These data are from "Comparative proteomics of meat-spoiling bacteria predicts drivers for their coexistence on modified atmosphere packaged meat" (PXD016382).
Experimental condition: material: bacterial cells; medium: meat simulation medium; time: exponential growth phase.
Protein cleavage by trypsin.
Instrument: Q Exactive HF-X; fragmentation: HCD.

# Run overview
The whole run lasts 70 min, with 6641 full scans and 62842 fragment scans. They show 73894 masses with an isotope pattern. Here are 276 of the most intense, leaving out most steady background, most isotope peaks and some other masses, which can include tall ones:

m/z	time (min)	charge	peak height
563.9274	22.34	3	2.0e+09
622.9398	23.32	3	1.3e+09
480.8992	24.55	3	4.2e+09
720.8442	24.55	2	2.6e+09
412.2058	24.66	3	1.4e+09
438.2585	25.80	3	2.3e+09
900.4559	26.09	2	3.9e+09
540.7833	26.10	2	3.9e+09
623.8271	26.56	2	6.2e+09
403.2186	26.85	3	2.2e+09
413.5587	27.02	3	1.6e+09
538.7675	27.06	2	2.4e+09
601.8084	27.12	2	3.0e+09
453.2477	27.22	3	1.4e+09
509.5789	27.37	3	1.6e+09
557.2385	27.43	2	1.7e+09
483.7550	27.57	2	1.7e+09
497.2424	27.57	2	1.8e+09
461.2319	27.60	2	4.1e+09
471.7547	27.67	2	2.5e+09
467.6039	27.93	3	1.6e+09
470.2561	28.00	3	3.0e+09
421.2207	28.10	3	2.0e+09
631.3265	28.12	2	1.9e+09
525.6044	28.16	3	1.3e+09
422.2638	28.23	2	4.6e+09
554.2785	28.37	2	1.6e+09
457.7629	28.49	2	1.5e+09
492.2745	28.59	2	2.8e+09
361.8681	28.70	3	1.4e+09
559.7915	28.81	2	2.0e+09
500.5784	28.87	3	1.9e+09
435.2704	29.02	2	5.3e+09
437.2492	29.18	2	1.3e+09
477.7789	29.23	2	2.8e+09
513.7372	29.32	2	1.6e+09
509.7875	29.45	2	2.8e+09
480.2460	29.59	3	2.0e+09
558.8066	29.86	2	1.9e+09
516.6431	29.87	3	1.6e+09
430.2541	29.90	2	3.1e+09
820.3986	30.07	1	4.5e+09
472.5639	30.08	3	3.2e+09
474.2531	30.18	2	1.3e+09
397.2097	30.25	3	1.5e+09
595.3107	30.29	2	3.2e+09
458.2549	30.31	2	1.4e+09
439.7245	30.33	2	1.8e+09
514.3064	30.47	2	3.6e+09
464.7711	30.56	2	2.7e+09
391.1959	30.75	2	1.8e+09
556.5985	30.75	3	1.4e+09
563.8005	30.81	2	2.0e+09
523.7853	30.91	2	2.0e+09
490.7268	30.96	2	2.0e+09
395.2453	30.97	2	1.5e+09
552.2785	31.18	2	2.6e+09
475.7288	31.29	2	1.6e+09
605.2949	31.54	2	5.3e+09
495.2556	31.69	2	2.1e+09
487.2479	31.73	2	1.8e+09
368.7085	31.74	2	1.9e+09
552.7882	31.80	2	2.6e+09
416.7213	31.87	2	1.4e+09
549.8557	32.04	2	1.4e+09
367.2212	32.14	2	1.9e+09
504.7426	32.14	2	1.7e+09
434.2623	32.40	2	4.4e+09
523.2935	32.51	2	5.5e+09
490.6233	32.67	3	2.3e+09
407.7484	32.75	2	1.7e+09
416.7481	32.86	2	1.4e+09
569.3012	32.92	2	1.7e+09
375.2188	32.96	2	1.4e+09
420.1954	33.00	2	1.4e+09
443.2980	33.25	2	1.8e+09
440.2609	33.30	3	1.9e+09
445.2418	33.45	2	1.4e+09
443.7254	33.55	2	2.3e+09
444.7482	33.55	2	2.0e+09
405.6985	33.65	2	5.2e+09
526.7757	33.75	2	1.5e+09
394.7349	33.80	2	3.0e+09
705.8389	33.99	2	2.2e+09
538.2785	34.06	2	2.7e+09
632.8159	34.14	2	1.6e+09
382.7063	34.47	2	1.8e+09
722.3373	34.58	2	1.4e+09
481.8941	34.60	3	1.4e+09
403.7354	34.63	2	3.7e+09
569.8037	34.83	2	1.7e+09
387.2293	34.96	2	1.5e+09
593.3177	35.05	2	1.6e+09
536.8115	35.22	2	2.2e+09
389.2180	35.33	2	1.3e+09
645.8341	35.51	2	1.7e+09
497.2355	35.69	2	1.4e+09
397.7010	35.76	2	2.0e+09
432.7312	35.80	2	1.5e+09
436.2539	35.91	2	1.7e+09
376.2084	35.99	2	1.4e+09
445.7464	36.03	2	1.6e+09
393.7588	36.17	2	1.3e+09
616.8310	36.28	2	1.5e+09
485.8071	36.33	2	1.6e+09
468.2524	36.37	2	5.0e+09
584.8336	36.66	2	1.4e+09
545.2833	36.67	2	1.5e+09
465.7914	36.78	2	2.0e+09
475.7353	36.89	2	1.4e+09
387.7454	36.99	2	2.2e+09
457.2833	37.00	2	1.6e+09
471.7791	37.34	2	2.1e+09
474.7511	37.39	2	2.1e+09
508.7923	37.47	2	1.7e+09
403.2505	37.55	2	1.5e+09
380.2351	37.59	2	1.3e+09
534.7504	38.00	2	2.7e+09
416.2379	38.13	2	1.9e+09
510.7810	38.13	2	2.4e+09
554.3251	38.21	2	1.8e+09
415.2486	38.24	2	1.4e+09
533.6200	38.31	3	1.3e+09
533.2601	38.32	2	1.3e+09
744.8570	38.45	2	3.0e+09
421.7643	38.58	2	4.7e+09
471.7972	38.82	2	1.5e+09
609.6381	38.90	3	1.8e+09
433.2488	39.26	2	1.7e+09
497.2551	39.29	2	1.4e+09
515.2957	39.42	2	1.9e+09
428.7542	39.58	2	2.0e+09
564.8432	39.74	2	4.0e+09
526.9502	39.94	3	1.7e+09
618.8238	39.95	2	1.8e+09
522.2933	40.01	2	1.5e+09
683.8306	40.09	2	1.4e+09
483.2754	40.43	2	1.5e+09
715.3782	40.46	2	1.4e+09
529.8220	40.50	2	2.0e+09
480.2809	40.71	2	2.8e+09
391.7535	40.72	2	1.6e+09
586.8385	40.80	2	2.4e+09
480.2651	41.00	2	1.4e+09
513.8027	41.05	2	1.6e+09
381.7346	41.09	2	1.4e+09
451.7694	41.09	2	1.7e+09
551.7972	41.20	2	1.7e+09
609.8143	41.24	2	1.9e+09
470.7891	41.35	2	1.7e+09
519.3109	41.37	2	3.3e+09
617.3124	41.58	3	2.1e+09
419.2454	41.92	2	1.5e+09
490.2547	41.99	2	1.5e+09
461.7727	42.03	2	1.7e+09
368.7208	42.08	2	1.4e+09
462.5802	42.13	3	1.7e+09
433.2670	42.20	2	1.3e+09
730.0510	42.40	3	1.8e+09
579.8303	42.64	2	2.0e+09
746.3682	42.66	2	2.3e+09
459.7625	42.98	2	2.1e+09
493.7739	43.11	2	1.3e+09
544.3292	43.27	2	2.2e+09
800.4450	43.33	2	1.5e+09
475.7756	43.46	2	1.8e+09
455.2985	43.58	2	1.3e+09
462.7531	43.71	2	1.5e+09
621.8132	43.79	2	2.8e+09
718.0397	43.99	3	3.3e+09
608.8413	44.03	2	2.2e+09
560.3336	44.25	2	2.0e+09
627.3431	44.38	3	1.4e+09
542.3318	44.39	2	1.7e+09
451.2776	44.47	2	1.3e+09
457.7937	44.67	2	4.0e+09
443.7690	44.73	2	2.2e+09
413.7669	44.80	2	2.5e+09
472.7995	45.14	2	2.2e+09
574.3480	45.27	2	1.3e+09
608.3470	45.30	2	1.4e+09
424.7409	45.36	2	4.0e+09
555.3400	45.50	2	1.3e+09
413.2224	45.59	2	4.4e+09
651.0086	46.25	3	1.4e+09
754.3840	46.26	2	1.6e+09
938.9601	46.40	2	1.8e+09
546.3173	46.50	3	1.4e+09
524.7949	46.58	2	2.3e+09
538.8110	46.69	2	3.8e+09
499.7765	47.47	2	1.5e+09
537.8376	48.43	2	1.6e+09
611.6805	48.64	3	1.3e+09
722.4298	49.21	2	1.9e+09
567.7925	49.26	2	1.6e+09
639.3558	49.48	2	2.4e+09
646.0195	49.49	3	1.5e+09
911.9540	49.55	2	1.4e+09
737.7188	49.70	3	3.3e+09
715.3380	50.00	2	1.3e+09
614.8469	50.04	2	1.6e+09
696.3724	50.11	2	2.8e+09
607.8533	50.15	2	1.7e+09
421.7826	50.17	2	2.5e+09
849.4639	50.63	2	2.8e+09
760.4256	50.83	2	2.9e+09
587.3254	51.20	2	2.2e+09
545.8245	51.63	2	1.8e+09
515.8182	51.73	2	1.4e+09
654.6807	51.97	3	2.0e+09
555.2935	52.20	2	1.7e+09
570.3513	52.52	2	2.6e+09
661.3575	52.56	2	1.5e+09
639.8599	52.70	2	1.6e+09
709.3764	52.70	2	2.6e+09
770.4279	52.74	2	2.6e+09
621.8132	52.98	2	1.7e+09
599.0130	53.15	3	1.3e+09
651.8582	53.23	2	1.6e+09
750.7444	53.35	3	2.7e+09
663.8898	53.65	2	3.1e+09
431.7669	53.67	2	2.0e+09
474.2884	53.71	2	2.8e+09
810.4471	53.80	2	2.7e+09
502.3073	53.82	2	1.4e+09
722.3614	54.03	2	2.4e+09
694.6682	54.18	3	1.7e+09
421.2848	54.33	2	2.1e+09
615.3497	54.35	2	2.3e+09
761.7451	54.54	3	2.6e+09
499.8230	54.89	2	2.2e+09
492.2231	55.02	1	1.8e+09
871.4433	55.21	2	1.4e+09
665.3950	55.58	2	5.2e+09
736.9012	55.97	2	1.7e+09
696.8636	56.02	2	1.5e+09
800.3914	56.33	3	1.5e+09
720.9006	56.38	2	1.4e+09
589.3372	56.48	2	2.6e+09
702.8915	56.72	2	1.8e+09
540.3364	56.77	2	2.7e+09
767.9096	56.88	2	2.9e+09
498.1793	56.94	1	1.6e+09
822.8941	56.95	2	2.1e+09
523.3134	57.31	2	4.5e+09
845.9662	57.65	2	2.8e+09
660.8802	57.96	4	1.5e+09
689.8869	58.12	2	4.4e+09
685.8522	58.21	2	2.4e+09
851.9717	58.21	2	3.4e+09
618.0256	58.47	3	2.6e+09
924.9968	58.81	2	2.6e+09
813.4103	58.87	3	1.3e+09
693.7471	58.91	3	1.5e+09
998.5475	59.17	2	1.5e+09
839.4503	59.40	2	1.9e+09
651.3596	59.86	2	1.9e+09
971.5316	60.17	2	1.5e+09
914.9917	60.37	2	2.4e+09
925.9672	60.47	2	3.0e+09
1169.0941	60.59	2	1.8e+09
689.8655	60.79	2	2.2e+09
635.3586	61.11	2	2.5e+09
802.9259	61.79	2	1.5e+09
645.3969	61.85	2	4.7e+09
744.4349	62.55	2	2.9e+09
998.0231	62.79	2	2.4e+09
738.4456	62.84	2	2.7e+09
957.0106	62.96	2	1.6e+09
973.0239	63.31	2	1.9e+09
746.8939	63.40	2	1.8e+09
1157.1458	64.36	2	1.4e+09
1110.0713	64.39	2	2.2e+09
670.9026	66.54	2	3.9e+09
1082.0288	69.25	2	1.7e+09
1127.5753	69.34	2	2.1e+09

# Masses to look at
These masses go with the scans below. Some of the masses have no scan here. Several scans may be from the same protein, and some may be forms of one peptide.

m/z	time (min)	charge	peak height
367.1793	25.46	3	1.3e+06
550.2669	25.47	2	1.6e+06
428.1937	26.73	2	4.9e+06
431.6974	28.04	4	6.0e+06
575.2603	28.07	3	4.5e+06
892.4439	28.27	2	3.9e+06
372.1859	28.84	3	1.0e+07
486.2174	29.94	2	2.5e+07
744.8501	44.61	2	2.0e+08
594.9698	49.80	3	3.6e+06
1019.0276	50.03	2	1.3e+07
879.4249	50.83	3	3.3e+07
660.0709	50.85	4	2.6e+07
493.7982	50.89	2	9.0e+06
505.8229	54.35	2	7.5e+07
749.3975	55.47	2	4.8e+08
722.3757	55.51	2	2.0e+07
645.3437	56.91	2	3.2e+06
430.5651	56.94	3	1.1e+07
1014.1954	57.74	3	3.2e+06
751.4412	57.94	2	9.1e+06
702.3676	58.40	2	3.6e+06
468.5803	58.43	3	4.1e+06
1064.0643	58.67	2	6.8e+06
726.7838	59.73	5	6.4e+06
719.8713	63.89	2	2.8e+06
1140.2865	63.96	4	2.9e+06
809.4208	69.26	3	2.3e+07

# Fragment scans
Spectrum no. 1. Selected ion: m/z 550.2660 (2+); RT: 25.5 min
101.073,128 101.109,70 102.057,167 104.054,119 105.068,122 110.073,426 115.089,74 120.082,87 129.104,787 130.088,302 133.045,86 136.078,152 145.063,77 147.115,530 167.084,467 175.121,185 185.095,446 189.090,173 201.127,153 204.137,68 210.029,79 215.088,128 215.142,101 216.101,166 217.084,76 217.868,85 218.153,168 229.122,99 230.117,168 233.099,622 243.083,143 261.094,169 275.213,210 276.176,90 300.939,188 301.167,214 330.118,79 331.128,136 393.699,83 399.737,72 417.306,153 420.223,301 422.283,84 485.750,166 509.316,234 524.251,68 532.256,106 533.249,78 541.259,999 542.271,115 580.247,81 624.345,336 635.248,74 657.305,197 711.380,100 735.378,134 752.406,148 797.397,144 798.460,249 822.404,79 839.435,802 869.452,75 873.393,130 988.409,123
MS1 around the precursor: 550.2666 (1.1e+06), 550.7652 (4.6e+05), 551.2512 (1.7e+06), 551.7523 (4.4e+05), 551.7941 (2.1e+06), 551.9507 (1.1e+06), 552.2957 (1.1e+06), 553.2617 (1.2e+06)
Peak assignments: 147.115 y1 +K, 275.213 y2 +K, 422.283 y3 +F, 509.316 y4 +S, 624.345 y5 +D, 752.406 y6 +Q, 839.435 y7 +S, 420.223 y7(2+), 261.094 b2 +EM, 129.104 y1-H2O, 130.088 y1-NH3, 735.378 y6-NH3, 822.404 y7-NH3, 243.083 b2-H2O, 330.118 b3-H2O, 102.057 a1, 233.099 a2, 541.259 parent-H2O(2+), 216.101 int(SQ), 276.176 int(FK), 331.128 int(SQD), 101.073 Imm-Q, 101.109 Imm-K, 104.054 Imm-M, 120.082 Imm-F
Best candidate: EMSQDSFKK
Confidence: confident

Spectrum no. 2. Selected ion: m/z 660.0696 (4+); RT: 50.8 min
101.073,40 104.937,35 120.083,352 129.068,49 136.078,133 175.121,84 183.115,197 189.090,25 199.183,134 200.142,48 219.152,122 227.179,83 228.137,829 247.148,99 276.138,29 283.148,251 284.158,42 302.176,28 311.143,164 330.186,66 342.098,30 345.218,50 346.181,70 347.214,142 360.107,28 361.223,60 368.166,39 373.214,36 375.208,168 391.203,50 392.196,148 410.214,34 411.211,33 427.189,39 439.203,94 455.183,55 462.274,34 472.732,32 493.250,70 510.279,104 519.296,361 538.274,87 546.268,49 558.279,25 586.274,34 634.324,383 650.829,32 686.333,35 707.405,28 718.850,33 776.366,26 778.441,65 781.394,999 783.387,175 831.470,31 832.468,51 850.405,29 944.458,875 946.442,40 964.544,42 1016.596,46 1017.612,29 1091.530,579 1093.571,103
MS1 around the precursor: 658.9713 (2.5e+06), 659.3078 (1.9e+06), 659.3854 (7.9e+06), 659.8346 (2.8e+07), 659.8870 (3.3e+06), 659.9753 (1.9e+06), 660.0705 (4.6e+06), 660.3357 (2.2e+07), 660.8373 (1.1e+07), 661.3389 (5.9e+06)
Peak assignments: 175.121 y1 +R, 686.333 y6, 783.387 y7 +P, 392.196 y7(2+), 360.107 b3 +EDD, 586.274 b5 +LL, 342.098 b3-H2O, 455.183 b4-H2O, 120.083 Imm-F
Best candidate: EDDLLLITADHGNDPSFPGTDHTR with an M+1 precursor
Confidence: possible
Lower-ranked matches: EDDLLLITADHGN[+0.9840]DPSFPGTDHTR, unlikely

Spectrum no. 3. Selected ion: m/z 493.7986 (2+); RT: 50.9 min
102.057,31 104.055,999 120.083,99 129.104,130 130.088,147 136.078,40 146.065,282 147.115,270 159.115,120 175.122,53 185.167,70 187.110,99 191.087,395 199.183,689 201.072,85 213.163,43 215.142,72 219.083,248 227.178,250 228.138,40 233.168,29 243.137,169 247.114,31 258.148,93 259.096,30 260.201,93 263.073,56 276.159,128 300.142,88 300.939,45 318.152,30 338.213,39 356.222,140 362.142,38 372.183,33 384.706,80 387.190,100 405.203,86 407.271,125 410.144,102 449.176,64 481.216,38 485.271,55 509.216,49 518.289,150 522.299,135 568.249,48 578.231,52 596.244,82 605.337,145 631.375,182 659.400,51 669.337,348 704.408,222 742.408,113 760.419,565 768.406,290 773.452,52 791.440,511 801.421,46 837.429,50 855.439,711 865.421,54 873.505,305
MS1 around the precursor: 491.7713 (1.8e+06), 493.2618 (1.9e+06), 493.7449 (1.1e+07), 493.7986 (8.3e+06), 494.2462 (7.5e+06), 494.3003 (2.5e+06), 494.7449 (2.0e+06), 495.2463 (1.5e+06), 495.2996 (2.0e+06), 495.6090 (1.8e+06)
Peak assignments: 147.115 y1 +K, 276.159 y2 +E, 405.203 y3 +E, 518.289 y4 +L, 631.375 y5 +L, 760.419 y6 +E, 873.505 y7 +I, 227.178 b2 +II, 356.222 b3 +E, 129.104 y1-H2O, 130.088 y1-NH3, 258.148 y2-H2O, 387.190 y3-H2O, 742.408 y6-H2O, 338.213 b3-H2O, 199.183 a2, 372.183 int(LEE), 102.057 Imm-E
Best candidate: IIELLEEK
Confidence: likely
Lower-ranked matches: ILELLEEK, unlikely
Probable co-eluting peptide: MSVM[+15.9949]DFIK, charge 2, m/z 493.74; its peaks: 219.083 b2, 260.201 y2, 318.152 b3, 407.271 y3, 522.299 y4, 669.337 y5, 768.406 y6, 855.439 y7

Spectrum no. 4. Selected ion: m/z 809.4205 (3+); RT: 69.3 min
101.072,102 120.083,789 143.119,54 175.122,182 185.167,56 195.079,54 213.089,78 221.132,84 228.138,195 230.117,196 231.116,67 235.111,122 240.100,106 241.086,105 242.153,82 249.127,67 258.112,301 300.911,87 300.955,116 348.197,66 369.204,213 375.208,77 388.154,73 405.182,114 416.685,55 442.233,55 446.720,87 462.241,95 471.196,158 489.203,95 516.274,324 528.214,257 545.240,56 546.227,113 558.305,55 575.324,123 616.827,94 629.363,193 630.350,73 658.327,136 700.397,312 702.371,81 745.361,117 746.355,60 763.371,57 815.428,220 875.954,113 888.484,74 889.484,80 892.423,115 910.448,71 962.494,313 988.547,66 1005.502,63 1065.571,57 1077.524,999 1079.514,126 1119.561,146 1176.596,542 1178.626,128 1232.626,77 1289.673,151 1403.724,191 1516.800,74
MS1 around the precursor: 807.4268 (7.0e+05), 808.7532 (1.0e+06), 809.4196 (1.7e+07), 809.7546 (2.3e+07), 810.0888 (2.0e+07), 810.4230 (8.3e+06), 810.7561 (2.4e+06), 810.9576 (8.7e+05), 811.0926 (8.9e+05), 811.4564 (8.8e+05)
Peak assignments: 175.122 y1 +R, 369.204 y3 +GH, 516.274 y4 +F, 629.363 y5 +L, 700.397 y6 +A, 815.428 y7 +D, 962.494 y8 +F, 1077.524 y9 +D, 1176.596 y10 +V, 1289.673 y11 +L, 1403.724 y12 +N, 702.371 y12(2+), 1516.800 y13 +L, 875.954 y15(2+) +SF, 258.112 b2 +QE, 405.182 b3 +F, 763.371 b7, 910.448 b8 +F, 240.100 b2-H2O, 241.086 b2-NH3, 388.154 b3-NH3, 489.203 b4-NH3, 545.240 b5-H2O, 546.227 b5-NH3, 658.327 b6-H2O, 745.361 b7-H2O, 746.355 b7-NH3, 892.423 b8-H2O, 1005.502 b9-H2O, 1119.561 b10-H2O, 101.072 a1, 230.117 a2, 221.132 int(FT-CO), 228.138 int(LN), 231.116 int(FT-H2O), 235.111 int(SF), 249.127 int(FT), 348.197 int(ISF), 375.208 int(FLN), 442.233 int(NLVD), 462.241 int(SFLN), 120.083 Imm-F
Best candidate: QEFTGISFLNLVDFDALFGHR
Confidence: confident

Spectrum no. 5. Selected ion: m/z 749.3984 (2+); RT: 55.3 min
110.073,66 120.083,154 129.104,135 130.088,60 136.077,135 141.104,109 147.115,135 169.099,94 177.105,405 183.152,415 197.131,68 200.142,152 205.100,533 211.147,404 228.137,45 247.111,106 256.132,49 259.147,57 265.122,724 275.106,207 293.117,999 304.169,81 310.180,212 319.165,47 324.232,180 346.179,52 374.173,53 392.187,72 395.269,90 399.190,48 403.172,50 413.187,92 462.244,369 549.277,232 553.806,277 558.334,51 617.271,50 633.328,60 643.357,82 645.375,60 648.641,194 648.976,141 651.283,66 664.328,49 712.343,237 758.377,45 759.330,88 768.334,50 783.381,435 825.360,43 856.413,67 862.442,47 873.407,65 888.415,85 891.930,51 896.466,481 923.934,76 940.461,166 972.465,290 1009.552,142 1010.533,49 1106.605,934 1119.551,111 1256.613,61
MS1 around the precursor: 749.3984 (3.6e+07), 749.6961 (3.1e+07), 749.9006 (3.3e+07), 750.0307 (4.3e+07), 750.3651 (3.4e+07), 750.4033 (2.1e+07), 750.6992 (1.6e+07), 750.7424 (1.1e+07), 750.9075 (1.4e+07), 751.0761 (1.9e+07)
Peak assignments: 147.115 y1 +K, 462.244 y4 +PSM, 549.277 y5 +S, 712.343 y6 +Y, 783.381 y7 +A, 896.466 y8 +L, 1009.552 y9 +L, 1106.605 y10 +P, 553.806 y10(2+), 293.117 b2 +EY, 392.187 b3 +V, 129.104 y1-H2O, 130.088 y1-NH3, 275.106 b2-H2O, 374.173 b3-H2O, 265.122 a2, 183.152 int(PL-CO), 197.131 int(VP), 211.147 int(PL), 324.232 int(PLL), 395.269 int(PLLA), 403.172 int(SPSM), 558.334 int(PLLAY), 136.077 Imm-Y
Best candidate: EYVPLLAYSPSMK
Confidence: confident
Probable co-eluting peptide: GFVPASM[+15.9949]VDAHFVDDFSVYK, charge 3, m/z 749.69; its peaks: 205.100 b2, 304.169 b3, 310.180 y2, 643.357 y5, 758.377 y6, 873.407 y7, 1119.551 y9, 1256.613 y10

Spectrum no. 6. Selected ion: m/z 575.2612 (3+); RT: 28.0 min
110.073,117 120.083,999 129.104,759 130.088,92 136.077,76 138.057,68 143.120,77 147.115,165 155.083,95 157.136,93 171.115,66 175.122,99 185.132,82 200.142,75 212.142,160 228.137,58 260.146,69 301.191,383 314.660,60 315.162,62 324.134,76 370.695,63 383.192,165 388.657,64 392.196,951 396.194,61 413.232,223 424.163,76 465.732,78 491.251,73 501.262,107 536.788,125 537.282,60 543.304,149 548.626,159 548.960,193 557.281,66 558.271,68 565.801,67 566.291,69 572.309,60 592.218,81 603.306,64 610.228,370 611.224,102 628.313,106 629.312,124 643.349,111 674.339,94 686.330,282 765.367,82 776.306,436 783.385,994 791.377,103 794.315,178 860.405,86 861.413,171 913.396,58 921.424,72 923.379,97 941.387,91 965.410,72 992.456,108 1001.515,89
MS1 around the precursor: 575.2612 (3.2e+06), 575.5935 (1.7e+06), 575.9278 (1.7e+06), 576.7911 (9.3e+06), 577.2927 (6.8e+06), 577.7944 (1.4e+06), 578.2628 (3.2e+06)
Peak assignments: 175.122 y1 +R, 413.232 y3 +HT, 629.312 y5 +TD, 315.162 y5(2+), 686.330 y6 +G, 783.385 y7 +P, 392.196 y7(2+), 465.732 y8(2+) +F, 324.134 b3 +ADH, 610.228 b6 +GND, 794.315 b8 +PS, 941.387 b9 +F, 765.367 y7-H2O, 383.192 y7-H2O(2+), 592.218 b6-H2O, 776.306 b8-H2O, 388.657 b8-H2O(2+), 923.379 b9-H2O, 913.396 a9, 155.083 int(PG), 424.163 int(DHGN), 110.073 Imm-H, 120.083 Imm-F
Best candidate: ADHGNDPSFPGTDHTR
Confidence: confident

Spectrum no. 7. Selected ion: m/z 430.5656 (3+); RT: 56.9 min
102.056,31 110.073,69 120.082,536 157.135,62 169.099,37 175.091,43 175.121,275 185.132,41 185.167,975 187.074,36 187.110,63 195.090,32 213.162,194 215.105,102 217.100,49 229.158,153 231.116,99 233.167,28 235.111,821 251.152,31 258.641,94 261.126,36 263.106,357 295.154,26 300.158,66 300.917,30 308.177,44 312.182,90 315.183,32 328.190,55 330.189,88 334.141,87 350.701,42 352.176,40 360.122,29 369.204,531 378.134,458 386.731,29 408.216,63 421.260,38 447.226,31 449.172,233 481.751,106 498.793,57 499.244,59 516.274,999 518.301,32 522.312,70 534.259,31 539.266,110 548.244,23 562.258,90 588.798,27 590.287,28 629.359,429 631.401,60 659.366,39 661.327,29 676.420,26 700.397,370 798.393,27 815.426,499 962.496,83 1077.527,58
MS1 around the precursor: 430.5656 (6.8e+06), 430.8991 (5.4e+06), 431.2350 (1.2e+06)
Compared with scan 4, this peptide measures about 1136.56 Da lighter. Recurring here: scan 4's y1, y3, y4, y5, y6, y7, y8 and y9.
Peak assignments: 175.121 y1 +R, 312.182 y2 +H, 369.204 y3 +G, 516.274 y4 +F, 258.641 y4(2+), 629.359 y5 +L, 315.183 y5(2+), 700.397 y6 +A, 350.701 y6(2+), 815.426 y7 +D, 408.216 y7(2+), 962.496 y8 +F, 481.751 y8(2+), 1077.527 y9 +D, 539.266 y9(2+), 588.798 y10(2+) +V, 213.162 b2 +LV, 328.190 b3 +D, 590.287 b5 +FD, 661.327 b6 +A, 295.154 y2-NH3, 352.176 y3-NH3, 499.244 y4-NH3, 798.393 y7-NH3, 185.167 a2, 157.135 int(AL-CO), 185.132 int(AL), 187.074 int(DA), 187.110 int(VD-CO), 195.090 int(GH), 215.105 int(VD), 235.111 int(DF-CO), 263.106 int(DF), 300.158 int(DAL), 334.141 int(FDA), 378.134 int(DFD), 447.226 int(FDAL), 449.172 int(DFDA), 110.073 Imm-H, 120.082 Imm-F
Best candidate: LVDFDALFGHR
Confidence: confident

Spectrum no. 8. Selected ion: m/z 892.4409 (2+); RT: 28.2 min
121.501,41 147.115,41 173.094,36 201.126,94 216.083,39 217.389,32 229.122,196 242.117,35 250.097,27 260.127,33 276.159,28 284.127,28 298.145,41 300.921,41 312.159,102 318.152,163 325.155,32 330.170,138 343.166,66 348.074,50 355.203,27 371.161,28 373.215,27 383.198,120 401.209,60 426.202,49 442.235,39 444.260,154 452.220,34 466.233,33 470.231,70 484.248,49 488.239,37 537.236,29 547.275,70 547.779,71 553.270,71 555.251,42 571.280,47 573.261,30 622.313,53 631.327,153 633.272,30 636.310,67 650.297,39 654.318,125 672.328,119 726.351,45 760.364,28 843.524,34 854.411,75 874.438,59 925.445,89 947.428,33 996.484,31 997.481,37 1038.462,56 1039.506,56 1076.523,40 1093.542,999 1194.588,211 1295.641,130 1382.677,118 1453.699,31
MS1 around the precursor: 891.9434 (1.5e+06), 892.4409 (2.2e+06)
Peak assignments: none made
Best candidate: no reliable match

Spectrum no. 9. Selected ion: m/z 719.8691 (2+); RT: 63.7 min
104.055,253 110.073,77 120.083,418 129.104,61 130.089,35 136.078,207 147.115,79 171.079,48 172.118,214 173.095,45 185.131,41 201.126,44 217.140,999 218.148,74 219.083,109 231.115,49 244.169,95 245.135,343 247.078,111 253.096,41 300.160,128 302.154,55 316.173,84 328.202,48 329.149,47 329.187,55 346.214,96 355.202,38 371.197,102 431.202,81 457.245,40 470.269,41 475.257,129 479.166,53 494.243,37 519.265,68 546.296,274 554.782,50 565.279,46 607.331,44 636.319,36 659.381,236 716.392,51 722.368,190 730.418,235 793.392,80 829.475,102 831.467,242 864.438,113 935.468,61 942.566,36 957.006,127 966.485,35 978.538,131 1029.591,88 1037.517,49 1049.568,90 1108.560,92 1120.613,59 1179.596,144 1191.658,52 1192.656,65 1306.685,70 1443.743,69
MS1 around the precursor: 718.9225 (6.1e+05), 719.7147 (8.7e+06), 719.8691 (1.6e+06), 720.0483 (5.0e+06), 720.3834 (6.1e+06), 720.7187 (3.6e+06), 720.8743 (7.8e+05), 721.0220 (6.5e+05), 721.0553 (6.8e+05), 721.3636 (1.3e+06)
Peak assignments: 147.115 y1 +K, 244.169 y2 +P, 716.392 y6, 829.475 y7 +L, 942.566 y8 +I, 1029.591 y9 +S, 1192.656 y10 +Y, 247.078 b2 +DM, 129.104 y1-H2O, 130.089 y1-NH3, 355.202 y3-H2O, 1306.685 y11-NH3, 479.166 b4-H2O, 219.083 a2, 104.055 Imm-M, 136.078 Imm-Y
Best candidate: DMYSILETIEPK
Confidence: confident
Probable co-eluting peptide: MLADIAVHDAAAFTALAEQAK, charge 3, m/z 719.71; its peaks: 245.135 b2, 316.173 b3, 346.214 y3, 431.202 b4, 475.257 y4, 546.296 y5, 659.381 y6, 730.418 y7, 831.467 y8, 966.485 b9, 978.538 y9, 1037.517 b10, 1108.560 b11, 1120.613 y11, 1179.596 b12, 1191.658 y12, 1443.743 y14

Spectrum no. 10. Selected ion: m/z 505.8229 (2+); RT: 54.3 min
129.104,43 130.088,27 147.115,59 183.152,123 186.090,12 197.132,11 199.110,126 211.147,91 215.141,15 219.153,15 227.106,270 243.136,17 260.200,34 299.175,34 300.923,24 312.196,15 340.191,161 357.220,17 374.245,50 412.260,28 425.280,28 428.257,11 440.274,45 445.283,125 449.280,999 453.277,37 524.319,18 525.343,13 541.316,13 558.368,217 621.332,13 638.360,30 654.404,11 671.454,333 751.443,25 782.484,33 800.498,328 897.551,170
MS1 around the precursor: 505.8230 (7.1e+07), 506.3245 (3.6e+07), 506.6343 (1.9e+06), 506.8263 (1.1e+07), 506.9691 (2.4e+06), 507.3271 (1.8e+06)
Peak assignments: 147.115 y1 +K, 260.200 y2 +L, 374.245 y3 +N, 445.283 y4 +A, 558.368 y5 +L, 671.454 y6 +I, 800.498 y7 +E, 897.551 y8 +P, 449.280 y8(2+), 211.147 b2 +LP, 340.191 b3 +E, 453.277 b4 +I, 751.443 b7 +LAN, 129.104 y1-H2O, 130.088 y1-NH3, 357.220 y3-NH3, 428.257 y4-NH3, 782.484 y7-H2O, 440.274 y8-H2O(2+), 183.152 a2, 312.196 a3, 425.280 a4, 186.090 int(AN), 199.110 int(PE-CO), 215.141 int(EI-CO), 227.106 int(PE), 243.136 int(EI), 299.175 int(LAN), 412.260 int(ILAN), 638.360 int(PEILAN)
Best candidate: LPEILANLK
Confidence: confident

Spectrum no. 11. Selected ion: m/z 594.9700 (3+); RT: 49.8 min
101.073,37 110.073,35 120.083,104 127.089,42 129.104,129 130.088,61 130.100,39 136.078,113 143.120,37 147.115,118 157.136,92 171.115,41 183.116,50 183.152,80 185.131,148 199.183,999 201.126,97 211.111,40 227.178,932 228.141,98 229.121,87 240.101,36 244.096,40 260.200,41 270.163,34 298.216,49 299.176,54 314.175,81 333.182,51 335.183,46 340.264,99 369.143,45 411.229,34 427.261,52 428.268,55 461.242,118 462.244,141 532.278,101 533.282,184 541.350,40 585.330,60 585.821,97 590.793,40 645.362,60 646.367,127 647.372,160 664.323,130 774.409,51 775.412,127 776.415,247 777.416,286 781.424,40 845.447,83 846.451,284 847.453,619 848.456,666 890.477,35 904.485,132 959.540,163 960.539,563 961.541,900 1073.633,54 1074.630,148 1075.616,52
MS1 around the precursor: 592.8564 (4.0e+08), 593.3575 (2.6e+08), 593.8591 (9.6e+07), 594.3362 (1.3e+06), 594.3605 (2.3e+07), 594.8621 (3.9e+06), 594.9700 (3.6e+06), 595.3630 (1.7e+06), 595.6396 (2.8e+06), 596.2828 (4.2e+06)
Peak assignments: 147.115 y1 +K, 260.200 y2 +L, 781.424 y7, 590.793 y10(2+) +FDH, 664.323 y11(2+) +F, 129.104 y1-H2O, 130.088 y1-NH3, 211.111 b2-NH3, 110.073 Imm-H, 120.083 Imm-F, 136.078 Imm-Y
Best candidate: LNEVFFDHGSDVYLK
Confidence: probable

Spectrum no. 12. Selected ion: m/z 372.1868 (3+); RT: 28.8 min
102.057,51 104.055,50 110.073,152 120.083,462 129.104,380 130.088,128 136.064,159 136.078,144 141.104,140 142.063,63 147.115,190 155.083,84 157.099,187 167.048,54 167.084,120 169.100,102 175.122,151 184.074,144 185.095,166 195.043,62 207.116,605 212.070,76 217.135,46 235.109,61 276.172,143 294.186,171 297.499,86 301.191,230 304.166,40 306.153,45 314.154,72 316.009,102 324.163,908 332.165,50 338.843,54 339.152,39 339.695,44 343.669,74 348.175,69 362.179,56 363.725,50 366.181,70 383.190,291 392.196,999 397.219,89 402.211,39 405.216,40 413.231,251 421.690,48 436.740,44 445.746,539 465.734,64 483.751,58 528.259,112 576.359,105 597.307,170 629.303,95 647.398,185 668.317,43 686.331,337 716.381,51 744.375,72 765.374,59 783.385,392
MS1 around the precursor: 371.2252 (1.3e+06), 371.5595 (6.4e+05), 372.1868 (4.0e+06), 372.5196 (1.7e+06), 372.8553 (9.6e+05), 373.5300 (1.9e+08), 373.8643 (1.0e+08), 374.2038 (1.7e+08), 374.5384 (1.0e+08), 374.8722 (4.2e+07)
Against scan 6, this peptide measures about 609.22 Da lighter. The peaks in common include scan 6's y1, y3, y5, y6, y7, y7(2+) and y8(2+). Shifted by that mass: that scan's b8 to 185.095 (b2 here), b9 to 332.165 (b3 here).
Peak assignments: 175.122 y1 +R, 276.172 y2 +T, 413.231 y3 +H, 528.259 y4 +D, 629.303 y5 +T, 686.331 y6 +G, 343.669 y6(2+), 783.385 y7 +P, 392.196 y7(2+), 465.734 y8(2+) +F, 185.095 b2 +PS, 332.165 b3 +F, 306.153 y5-H2O(2+), 668.317 y6-H2O, 765.374 y7-H2O, 383.190 y7-H2O(2+), 167.084 b2-H2O, 314.154 b3-H2O, 157.099 a2, 304.166 a3, 366.181 parent-H2O(3+), 155.083 int(PG), 207.116 int(SF-CO), 235.109 int(SF), 110.073 Imm-H, 120.083 Imm-F
Best candidate: PSFPGTDHTR
Confidence: confident

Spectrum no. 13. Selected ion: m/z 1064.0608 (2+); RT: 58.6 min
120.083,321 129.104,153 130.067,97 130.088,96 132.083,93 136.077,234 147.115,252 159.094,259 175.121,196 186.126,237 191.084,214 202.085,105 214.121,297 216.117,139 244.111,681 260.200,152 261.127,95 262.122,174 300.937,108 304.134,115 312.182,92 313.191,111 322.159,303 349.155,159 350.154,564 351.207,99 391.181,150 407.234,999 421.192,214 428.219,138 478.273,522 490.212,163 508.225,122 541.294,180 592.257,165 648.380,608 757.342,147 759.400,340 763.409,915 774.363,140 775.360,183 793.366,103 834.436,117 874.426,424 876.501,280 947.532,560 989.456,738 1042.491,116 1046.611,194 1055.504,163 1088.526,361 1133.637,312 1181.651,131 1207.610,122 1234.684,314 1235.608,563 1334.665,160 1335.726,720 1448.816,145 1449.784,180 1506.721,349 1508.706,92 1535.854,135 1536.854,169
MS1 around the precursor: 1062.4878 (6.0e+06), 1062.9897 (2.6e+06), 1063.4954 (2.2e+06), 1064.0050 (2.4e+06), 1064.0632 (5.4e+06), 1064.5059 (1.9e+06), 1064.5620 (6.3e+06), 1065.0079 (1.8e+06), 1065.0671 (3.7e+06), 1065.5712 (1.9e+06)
Peak assignments: 147.115 y1 +K, 407.234 y3 +PY, 1133.637 y11, 1234.684 y12 +T, 1335.726 y13 +T, 1448.816 y14 +I, 1535.854 y15 +S, 244.111 b2 +GW, 391.181 b3 +F, 592.257 b5 +NS, 1334.665 b13, 129.104 y1-H2O, 130.088 y1-NH3, 774.363 b7-H2O, 775.360 b7-NH3, 216.117 a2, 313.191 int(KSP), 349.155 int(FNS), 120.083 Imm-F, 136.077 Imm-Y, 159.094 Imm-W, 1536.854 y15+i
Best candidate: GWFNSSITTGVAINGKSPYK
Confidence: confident

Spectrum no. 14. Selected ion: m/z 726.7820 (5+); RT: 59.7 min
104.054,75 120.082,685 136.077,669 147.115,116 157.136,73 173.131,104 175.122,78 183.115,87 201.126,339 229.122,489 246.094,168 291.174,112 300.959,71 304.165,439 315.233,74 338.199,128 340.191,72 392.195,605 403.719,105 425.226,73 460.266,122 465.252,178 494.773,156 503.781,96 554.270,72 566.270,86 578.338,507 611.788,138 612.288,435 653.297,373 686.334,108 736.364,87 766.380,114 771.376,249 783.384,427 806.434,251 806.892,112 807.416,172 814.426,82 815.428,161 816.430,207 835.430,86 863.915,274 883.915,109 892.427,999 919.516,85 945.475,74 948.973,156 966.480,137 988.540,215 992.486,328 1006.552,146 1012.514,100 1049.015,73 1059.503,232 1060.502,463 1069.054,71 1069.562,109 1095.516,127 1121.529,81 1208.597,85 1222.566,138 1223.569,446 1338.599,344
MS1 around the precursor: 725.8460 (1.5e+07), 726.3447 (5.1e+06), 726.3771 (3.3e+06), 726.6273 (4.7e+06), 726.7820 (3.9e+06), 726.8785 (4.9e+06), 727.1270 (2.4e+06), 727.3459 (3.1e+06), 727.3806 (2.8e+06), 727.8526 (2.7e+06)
Peak assignments: 175.122 y1 +R, 686.334 y6, 783.384 y7 +P, 392.195 y7(2+), 340.191 b3 +LPE, 612.288 y5-NH3, 120.082 Imm-F
Best candidate: LPEILANLKEDDLLLITADHGNDPSFPGTDHTR with an M+2 precursor
Confidence: possible
Lower-ranked matches: LPEILAN[+0.9840]LKEDDLLLITADHGNDPSFPGTDHTR with an M+1 precursor, unlikely; LPEILANLKEDDLLLITADHGN[+0.9840]DPSFPGTDHTR with an M+1 precursor, unlikely

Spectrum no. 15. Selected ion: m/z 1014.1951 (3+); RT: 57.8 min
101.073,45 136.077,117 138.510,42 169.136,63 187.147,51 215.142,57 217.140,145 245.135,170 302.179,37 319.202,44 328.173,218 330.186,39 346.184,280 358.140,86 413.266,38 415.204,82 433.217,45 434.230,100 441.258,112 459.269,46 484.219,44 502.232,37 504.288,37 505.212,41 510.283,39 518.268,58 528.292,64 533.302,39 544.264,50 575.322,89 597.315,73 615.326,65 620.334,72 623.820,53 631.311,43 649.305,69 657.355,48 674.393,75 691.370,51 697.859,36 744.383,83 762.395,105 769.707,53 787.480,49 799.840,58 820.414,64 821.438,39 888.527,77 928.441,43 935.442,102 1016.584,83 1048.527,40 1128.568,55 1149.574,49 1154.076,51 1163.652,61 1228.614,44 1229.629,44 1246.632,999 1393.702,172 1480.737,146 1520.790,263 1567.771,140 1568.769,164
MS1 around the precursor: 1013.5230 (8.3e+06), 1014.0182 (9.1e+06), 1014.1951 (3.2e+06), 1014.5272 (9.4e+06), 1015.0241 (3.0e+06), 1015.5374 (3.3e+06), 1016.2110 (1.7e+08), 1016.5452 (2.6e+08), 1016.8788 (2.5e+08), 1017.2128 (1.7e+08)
Peak assignments: none made
Best candidate: unassigned

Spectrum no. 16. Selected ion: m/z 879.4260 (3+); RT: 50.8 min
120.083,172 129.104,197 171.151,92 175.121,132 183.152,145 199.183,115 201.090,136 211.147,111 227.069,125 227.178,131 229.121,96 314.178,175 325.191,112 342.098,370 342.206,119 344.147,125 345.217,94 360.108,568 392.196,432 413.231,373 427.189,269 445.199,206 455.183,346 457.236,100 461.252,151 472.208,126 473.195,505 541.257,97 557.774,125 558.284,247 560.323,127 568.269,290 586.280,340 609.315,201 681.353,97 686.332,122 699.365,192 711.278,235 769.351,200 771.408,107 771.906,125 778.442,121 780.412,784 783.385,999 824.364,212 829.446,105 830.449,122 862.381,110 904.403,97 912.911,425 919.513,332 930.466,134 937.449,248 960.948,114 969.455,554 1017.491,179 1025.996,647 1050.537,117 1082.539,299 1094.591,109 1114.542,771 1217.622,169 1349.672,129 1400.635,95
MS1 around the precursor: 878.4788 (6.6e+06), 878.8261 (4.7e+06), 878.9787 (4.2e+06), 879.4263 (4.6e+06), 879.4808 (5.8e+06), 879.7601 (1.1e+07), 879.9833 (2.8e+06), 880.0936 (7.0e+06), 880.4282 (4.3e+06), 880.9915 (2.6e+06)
Against scan 6, the neutral mass is about 912.49 Da heavier. The peaks in common include scan 6's y1, y3, y6, y7 and y7(2+).
Peak assignments: 175.121 y1 +R, 413.231 y3 +HT, 686.332 y6 +GTD, 783.385 y7 +P, 392.196 y7(2+), 1017.491 y9 +SF, 1114.542 y10 +P, 557.774 y10(2+), 1400.635 y13 +GND, 769.351 y14(2+) +H, 862.381 y16(2+) +AD, 912.911 y17(2+) +T, 969.455 y18(2+) +I, 1025.996 y19(2+) +L, 1082.539 y20(2+) +L, 360.108 b3 +EDD, 473.195 b4 +L, 586.280 b5 +L, 699.365 b6 +L, 904.403 y17-NH3(2+), 960.948 y18-NH3(2+), 227.069 b2-H2O, 342.098 b3-H2O, 455.183 b4-H2O, 568.269 b5-H2O, 681.353 b6-H2O, 445.199 a4, 558.284 a5, 199.183 int(LL-CO), 227.178 int(LL), 229.121 int(DL), 342.206 int(DLL), 344.147 int(DDL), 457.236 int(DDLL), 120.083 Imm-F
Best candidate: EDDLLLITADHGNDPSFPGTDHTR
Confidence: confident

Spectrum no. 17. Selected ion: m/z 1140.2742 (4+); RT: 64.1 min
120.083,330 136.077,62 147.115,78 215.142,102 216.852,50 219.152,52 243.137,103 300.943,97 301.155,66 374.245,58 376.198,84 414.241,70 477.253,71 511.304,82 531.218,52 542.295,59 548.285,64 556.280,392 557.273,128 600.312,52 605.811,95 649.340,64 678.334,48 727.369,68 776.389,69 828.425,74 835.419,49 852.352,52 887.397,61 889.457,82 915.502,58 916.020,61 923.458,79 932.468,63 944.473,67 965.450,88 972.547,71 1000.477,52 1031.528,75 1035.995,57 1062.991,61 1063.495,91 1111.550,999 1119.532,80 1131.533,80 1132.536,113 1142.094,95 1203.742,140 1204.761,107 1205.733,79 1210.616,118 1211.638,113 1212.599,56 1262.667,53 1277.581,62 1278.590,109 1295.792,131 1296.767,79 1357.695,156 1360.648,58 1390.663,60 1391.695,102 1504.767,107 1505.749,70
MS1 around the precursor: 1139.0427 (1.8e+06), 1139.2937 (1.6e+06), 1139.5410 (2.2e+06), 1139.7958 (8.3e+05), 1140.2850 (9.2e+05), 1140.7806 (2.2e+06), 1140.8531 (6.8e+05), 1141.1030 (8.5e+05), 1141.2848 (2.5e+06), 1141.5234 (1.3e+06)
Peak assignments: none made
Best candidate: unassigned

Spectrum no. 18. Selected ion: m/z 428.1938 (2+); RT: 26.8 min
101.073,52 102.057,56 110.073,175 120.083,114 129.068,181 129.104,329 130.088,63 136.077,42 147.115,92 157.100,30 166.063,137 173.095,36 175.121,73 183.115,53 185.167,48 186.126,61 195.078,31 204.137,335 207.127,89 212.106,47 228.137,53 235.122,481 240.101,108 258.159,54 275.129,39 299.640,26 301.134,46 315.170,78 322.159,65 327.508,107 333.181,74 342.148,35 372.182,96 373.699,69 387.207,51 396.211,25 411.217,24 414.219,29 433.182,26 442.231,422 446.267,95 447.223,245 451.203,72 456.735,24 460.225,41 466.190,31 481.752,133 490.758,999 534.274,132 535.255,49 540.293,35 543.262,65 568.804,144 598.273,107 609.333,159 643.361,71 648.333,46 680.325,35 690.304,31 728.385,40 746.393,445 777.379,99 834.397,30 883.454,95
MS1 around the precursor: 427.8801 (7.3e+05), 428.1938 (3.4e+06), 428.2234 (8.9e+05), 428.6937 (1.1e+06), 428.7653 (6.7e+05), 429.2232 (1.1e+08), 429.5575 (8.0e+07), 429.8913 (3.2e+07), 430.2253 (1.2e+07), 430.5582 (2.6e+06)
Peak assignments: none made
Best candidate: unassigned

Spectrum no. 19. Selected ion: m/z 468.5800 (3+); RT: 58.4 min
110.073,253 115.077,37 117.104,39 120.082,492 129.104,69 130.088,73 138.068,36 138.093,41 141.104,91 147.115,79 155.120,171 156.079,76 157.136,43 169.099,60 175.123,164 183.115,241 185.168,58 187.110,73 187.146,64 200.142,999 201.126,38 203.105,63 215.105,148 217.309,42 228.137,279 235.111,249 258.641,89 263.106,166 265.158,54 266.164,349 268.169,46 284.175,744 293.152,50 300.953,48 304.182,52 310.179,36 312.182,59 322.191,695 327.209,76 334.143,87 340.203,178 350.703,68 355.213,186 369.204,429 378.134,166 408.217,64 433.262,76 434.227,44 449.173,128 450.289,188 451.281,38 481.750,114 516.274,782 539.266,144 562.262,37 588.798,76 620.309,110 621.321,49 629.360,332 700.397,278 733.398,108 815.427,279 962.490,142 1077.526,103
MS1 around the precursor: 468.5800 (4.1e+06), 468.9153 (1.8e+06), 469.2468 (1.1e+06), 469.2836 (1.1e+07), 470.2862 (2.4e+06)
Against scan 7, this peptide measures about 114.04 Da heavier. The peaks in common include that scan's y6(2+), y7, y7(2+), y8, y8(2+), y9, y9(2+) and y10(2+). Shifted by that mass: scan 7's b2 to 327.209 (b3 here).
Peak assignments: 175.123 y1 +R, 312.182 y2 +H, 369.204 y3 +G, 516.274 y4 +F, 258.641 y4(2+), 629.360 y5 +L, 700.397 y6 +A, 350.703 y6(2+), 815.427 y7 +D, 408.217 y7(2+), 962.490 y8 +F, 481.750 y8(2+), 1077.526 y9 +D, 539.266 y9(2+), 588.798 y10(2+) +V, 228.137 b2 +NL, 327.209 b3 +V, 310.179 b3-NH3, 200.142 a2, 187.110 int(VD-CO), 215.105 int(VD), 235.111 int(DF-CO), 263.106 int(DF), 334.143 int(FDA), 378.134 int(DFD), 449.173 int(DFDA), 110.073 Imm-H, 120.082 Imm-F
Best candidate: NLVDFDALFGHR
Confidence: confident

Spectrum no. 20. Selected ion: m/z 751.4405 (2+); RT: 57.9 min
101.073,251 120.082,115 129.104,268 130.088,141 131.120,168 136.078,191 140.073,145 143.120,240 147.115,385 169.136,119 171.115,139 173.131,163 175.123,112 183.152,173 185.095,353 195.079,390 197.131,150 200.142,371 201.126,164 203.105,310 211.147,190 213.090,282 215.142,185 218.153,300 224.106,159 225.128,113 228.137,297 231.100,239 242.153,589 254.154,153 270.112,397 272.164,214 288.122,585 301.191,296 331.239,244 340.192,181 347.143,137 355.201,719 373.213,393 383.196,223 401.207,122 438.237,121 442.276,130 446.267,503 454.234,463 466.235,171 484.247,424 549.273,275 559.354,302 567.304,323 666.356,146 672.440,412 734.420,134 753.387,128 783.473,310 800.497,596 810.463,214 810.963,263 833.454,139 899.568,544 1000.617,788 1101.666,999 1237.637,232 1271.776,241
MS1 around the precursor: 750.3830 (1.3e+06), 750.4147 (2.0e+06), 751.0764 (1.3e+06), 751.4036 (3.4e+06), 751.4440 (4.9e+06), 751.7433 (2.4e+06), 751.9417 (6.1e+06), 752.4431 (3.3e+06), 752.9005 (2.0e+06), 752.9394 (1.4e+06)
Peak assignments: 147.115 y1 +K, 218.153 y2 +A, 331.239 y3 +L, 446.267 y4 +D, 559.354 y5 +L, 672.440 y6 +L, 800.497 y7 +Q, 899.568 y8 +V, 1000.617 y9 +T, 1101.666 y10 +T, 1271.776 y12 +GL, 231.100 b2 +ET, 288.122 b3 +G, 401.207 b4 +L, 129.104 y1-H2O, 130.088 y1-NH3, 200.142 y2-H2O, 201.126 y2-NH3, 783.473 y7-NH3, 213.090 b2-H2O, 270.112 b3-H2O, 383.196 b4-H2O, 484.247 b5-H2O, 203.105 a2, 373.213 a4, 143.120 int(GL-CO), 171.115 int(GL), 197.131 int(LT-H2O), 215.142 int(LT), 228.137 int(VQ), 242.153 int(QL), 254.154 int(TGL-H2O), 272.164 int(TGL), 101.073 Imm-Q
Best candidate: ETGLTTVQLLDLAK
Confidence: confident

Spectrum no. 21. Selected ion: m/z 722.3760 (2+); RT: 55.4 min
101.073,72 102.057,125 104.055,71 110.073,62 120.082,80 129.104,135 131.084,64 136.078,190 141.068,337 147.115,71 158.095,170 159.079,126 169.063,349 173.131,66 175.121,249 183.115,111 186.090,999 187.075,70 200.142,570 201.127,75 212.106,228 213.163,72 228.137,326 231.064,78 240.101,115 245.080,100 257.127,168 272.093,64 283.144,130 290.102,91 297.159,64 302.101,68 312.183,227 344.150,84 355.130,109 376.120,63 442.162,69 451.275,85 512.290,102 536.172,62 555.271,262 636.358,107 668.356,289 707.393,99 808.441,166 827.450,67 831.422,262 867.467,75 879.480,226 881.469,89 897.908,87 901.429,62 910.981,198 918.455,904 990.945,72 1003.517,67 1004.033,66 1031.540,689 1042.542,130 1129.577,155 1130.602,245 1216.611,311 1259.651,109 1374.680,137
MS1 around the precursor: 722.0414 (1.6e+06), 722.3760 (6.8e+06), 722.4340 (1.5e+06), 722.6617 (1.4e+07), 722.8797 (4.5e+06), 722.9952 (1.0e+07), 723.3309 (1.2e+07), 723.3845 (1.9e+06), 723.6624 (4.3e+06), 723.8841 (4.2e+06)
Peak assignments: 175.121 y1 +R, 636.358 y5, 707.393 y6 +A, 808.441 y7 +T, 879.480 y8 +A, 1042.542 y9 +Y, 1129.577 y10 +S, 1216.611 y11 +S, 228.137 b2 +NL, 158.095 y1-NH3, 297.159 b3-H2O, 200.142 a2, 120.082 Imm-F, 136.078 Imm-Y
Best candidate: NLSSYATAFLNSR
Confidence: confident
Probable co-eluting peptide: ANADSSDMDEVISYLNEHR, charge 3, m/z 722.66; its peaks: 186.090 b2, 257.127 b3, 312.183 y2, 555.271 y4, 668.356 y5, 831.422 y6, 918.455 y7, 1031.540 y8, 1130.602 y9, 1259.651 y10, 1374.680 y11

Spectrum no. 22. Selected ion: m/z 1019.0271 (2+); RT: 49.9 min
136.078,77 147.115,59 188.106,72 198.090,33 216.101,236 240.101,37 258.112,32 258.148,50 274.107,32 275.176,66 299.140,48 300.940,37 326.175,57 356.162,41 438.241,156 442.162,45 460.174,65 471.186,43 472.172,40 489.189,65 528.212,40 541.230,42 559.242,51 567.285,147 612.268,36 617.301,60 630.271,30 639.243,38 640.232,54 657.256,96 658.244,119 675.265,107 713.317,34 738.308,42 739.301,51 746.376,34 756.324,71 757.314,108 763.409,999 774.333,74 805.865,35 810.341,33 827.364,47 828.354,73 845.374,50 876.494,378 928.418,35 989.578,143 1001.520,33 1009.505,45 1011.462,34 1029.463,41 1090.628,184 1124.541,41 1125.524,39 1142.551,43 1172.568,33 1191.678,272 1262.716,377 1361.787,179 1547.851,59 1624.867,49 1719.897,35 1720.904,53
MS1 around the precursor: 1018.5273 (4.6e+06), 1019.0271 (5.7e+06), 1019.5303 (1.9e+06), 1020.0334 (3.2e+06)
Peak assignments: 147.115 y1 +K, 275.176 y2 +Q, 438.241 y3 +Y, 567.285 y4 +E, 763.409 y6 +PV, 876.494 y7 +L, 989.578 y8 +I, 1090.628 y9 +T, 1191.678 y10 +T, 1262.716 y11 +A, 1361.787 y12 +V, 1547.851 y14 +GE, 1719.897 y16 +GD, 216.101 b2 +NT, 675.265 b7, 774.333 b8 +V, 845.374 b9 +A, 258.148 y2-NH3, 746.376 y6-NH3, 198.090 b2-H2O, 299.140 b3-H2O, 356.162 b4-H2O, 471.186 b5-H2O, 472.172 b5-NH3, 528.212 b6-H2O, 657.256 b7-H2O, 658.244 b7-NH3, 756.324 b8-H2O, 757.314 b8-NH3, 827.364 b9-H2O, 828.354 b9-NH3, 928.418 b10-H2O, 1029.463 b11-H2O, 1142.551 b12-H2O, 188.106 a2, 274.107 int(TGD), 326.175 int(PVE), 617.301 int(PVEYQ), 136.078 Imm-Y, 1720.904 y16+i
Best candidate: NTTGDGEVATTILPVEYQK with an M+1 precursor
Confidence: confident

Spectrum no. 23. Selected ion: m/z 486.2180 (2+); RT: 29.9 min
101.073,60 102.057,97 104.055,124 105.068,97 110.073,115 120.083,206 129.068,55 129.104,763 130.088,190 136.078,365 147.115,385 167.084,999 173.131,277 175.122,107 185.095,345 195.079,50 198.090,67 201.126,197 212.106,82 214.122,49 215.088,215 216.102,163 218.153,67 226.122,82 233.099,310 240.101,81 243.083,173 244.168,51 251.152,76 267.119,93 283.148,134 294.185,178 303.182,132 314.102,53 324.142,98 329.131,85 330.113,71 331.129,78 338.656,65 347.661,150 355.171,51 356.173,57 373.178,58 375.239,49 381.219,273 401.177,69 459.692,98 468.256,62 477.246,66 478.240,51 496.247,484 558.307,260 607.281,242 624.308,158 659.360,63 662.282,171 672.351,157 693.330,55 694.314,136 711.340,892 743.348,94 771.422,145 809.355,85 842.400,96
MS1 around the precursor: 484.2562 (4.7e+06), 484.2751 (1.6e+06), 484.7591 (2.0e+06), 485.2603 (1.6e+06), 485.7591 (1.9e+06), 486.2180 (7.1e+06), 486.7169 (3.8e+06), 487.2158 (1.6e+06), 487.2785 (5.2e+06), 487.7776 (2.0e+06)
Compared with scan 1, the neutral mass is about 128.10 Da lighter. Shared peaks include that scan's y1. Moved by the same mass: that scan's y3 to 294.185 (y2 here), y4 to 381.219 (y3 here), y5 to 496.247 (y4 here), y6 to 624.308 (y5 here), y7 to 711.340 (y6 here).
Peak assignments: 147.115 y1 +K, 294.185 y2 +F, 381.219 y3 +S, 496.247 y4 +D, 624.308 y5 +Q, 711.340 y6 +S, 356.173 y6(2+), 129.104 y1-H2O, 130.088 y1-NH3, 478.240 y4-H2O, 607.281 y5-NH3, 693.330 y6-H2O, 694.314 y6-NH3, 347.661 y6-NH3(2+), 243.083 b2-H2O, 330.113 b3-H2O, 102.057 a1, 233.099 a2, 331.129 int(SQD), 101.073 Imm-Q, 104.055 Imm-M, 120.083 Imm-F
Best candidate: EMSQDSFK
Confidence: confident

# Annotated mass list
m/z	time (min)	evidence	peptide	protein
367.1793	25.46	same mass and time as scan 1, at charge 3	EMSQDSFKK	DUF3887 domain-containing protein (A0AAW9JQP0)
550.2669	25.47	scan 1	EMSQDSFKK	DUF3887 domain-containing protein (A0AAW9JQP0)
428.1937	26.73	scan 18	not assigned	-
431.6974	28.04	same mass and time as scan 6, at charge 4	ADHGNDPSFPGTDHTR	deoB
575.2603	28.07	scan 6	ADHGNDPSFPGTDHTR	deoB
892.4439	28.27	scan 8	not assigned	-
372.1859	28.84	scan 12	PSFPGTDHTR	deoB
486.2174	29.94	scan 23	EMSQDSFK	DUF3887 domain-containing protein (A0AAW9JQP0)
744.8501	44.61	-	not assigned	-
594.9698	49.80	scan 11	LNEVFFDHGSDVYLK	DNA binding domain-containing protein (A0AAW9JZ31)
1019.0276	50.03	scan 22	NTTGDGEVATTILPVEYQK with an M+1 precursor	DUF3887 domain-containing protein (A0AAW9JQP0)
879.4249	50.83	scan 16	EDDLLLITADHGNDPSFPGTDHTR	deoB
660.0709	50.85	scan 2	EDDLLLITADHGNDPSFPGTDHTR with an M+1 precursor (uncertain)	deoB, if the peptide is right
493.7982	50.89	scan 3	IIELLEEK (I or L uncertain)	ileS
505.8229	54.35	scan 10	LPEILANLK	deoB
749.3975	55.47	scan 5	EYVPLLAYSPSMK	deoB
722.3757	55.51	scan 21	NLSSYATAFLNSR	DNA binding domain-containing protein (A0AAW9JZ31)
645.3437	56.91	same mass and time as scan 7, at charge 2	LVDFDALFGHR	deoB
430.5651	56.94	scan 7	LVDFDALFGHR	deoB
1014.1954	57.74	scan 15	not assigned	-
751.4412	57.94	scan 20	ETGLTTVQLLDLAK	DNA binding domain-containing protein (A0AAW9JZ31)
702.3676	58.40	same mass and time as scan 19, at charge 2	NLVDFDALFGHR	deoB
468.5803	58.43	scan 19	NLVDFDALFGHR	deoB
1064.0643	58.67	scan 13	GWFNSSITTGVAINGKSPYK	ileS
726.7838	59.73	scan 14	LPEILANLKEDDLLLITADHGNDPSFPGTDHTR with an M+2 precursor (only a guess)	deoB, if the peptide is right
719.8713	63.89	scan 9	DMYSILETIEPK	DNA binding domain-containing protein (A0AAW9JZ31)
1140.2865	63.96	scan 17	not assigned	-
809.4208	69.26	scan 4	QEFTGISFLNLVDFDALFGHR	deoB

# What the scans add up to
- Scans 1, 22 and 23: 3 peptides of DUF3887 domain-containing protein (RAK27_10010, A0AAW9JQP0). These scans cover residues 69-77 and 102-120 of its 141 residues.
- Scans 3 and 13: 2 peptides of Isoleucine--tRNA ligase (ileS, A0A1D2JR27, Brochothrix thermosphacta). These scans cover residues 372-379 and 559-578 of its 926 residues.
- Scans 4, 5, 6, 7, 10, 12, 16 and 19: 8 peptides of Phosphopentomutase (deoB, A0AAW9JTJ2). These scans cover residues 268-288 and 305-350 of its 387 residues. Scans 2 and 14 may belong here too.
- Scans 9, 11, 20 and 21: 4 peptides of DNA binding domain-containing protein (RAK27_08840, A0AAW9JZ31). These scans cover residues 71-84, 164-176, 206-217 and 254-268 of its 291 residues.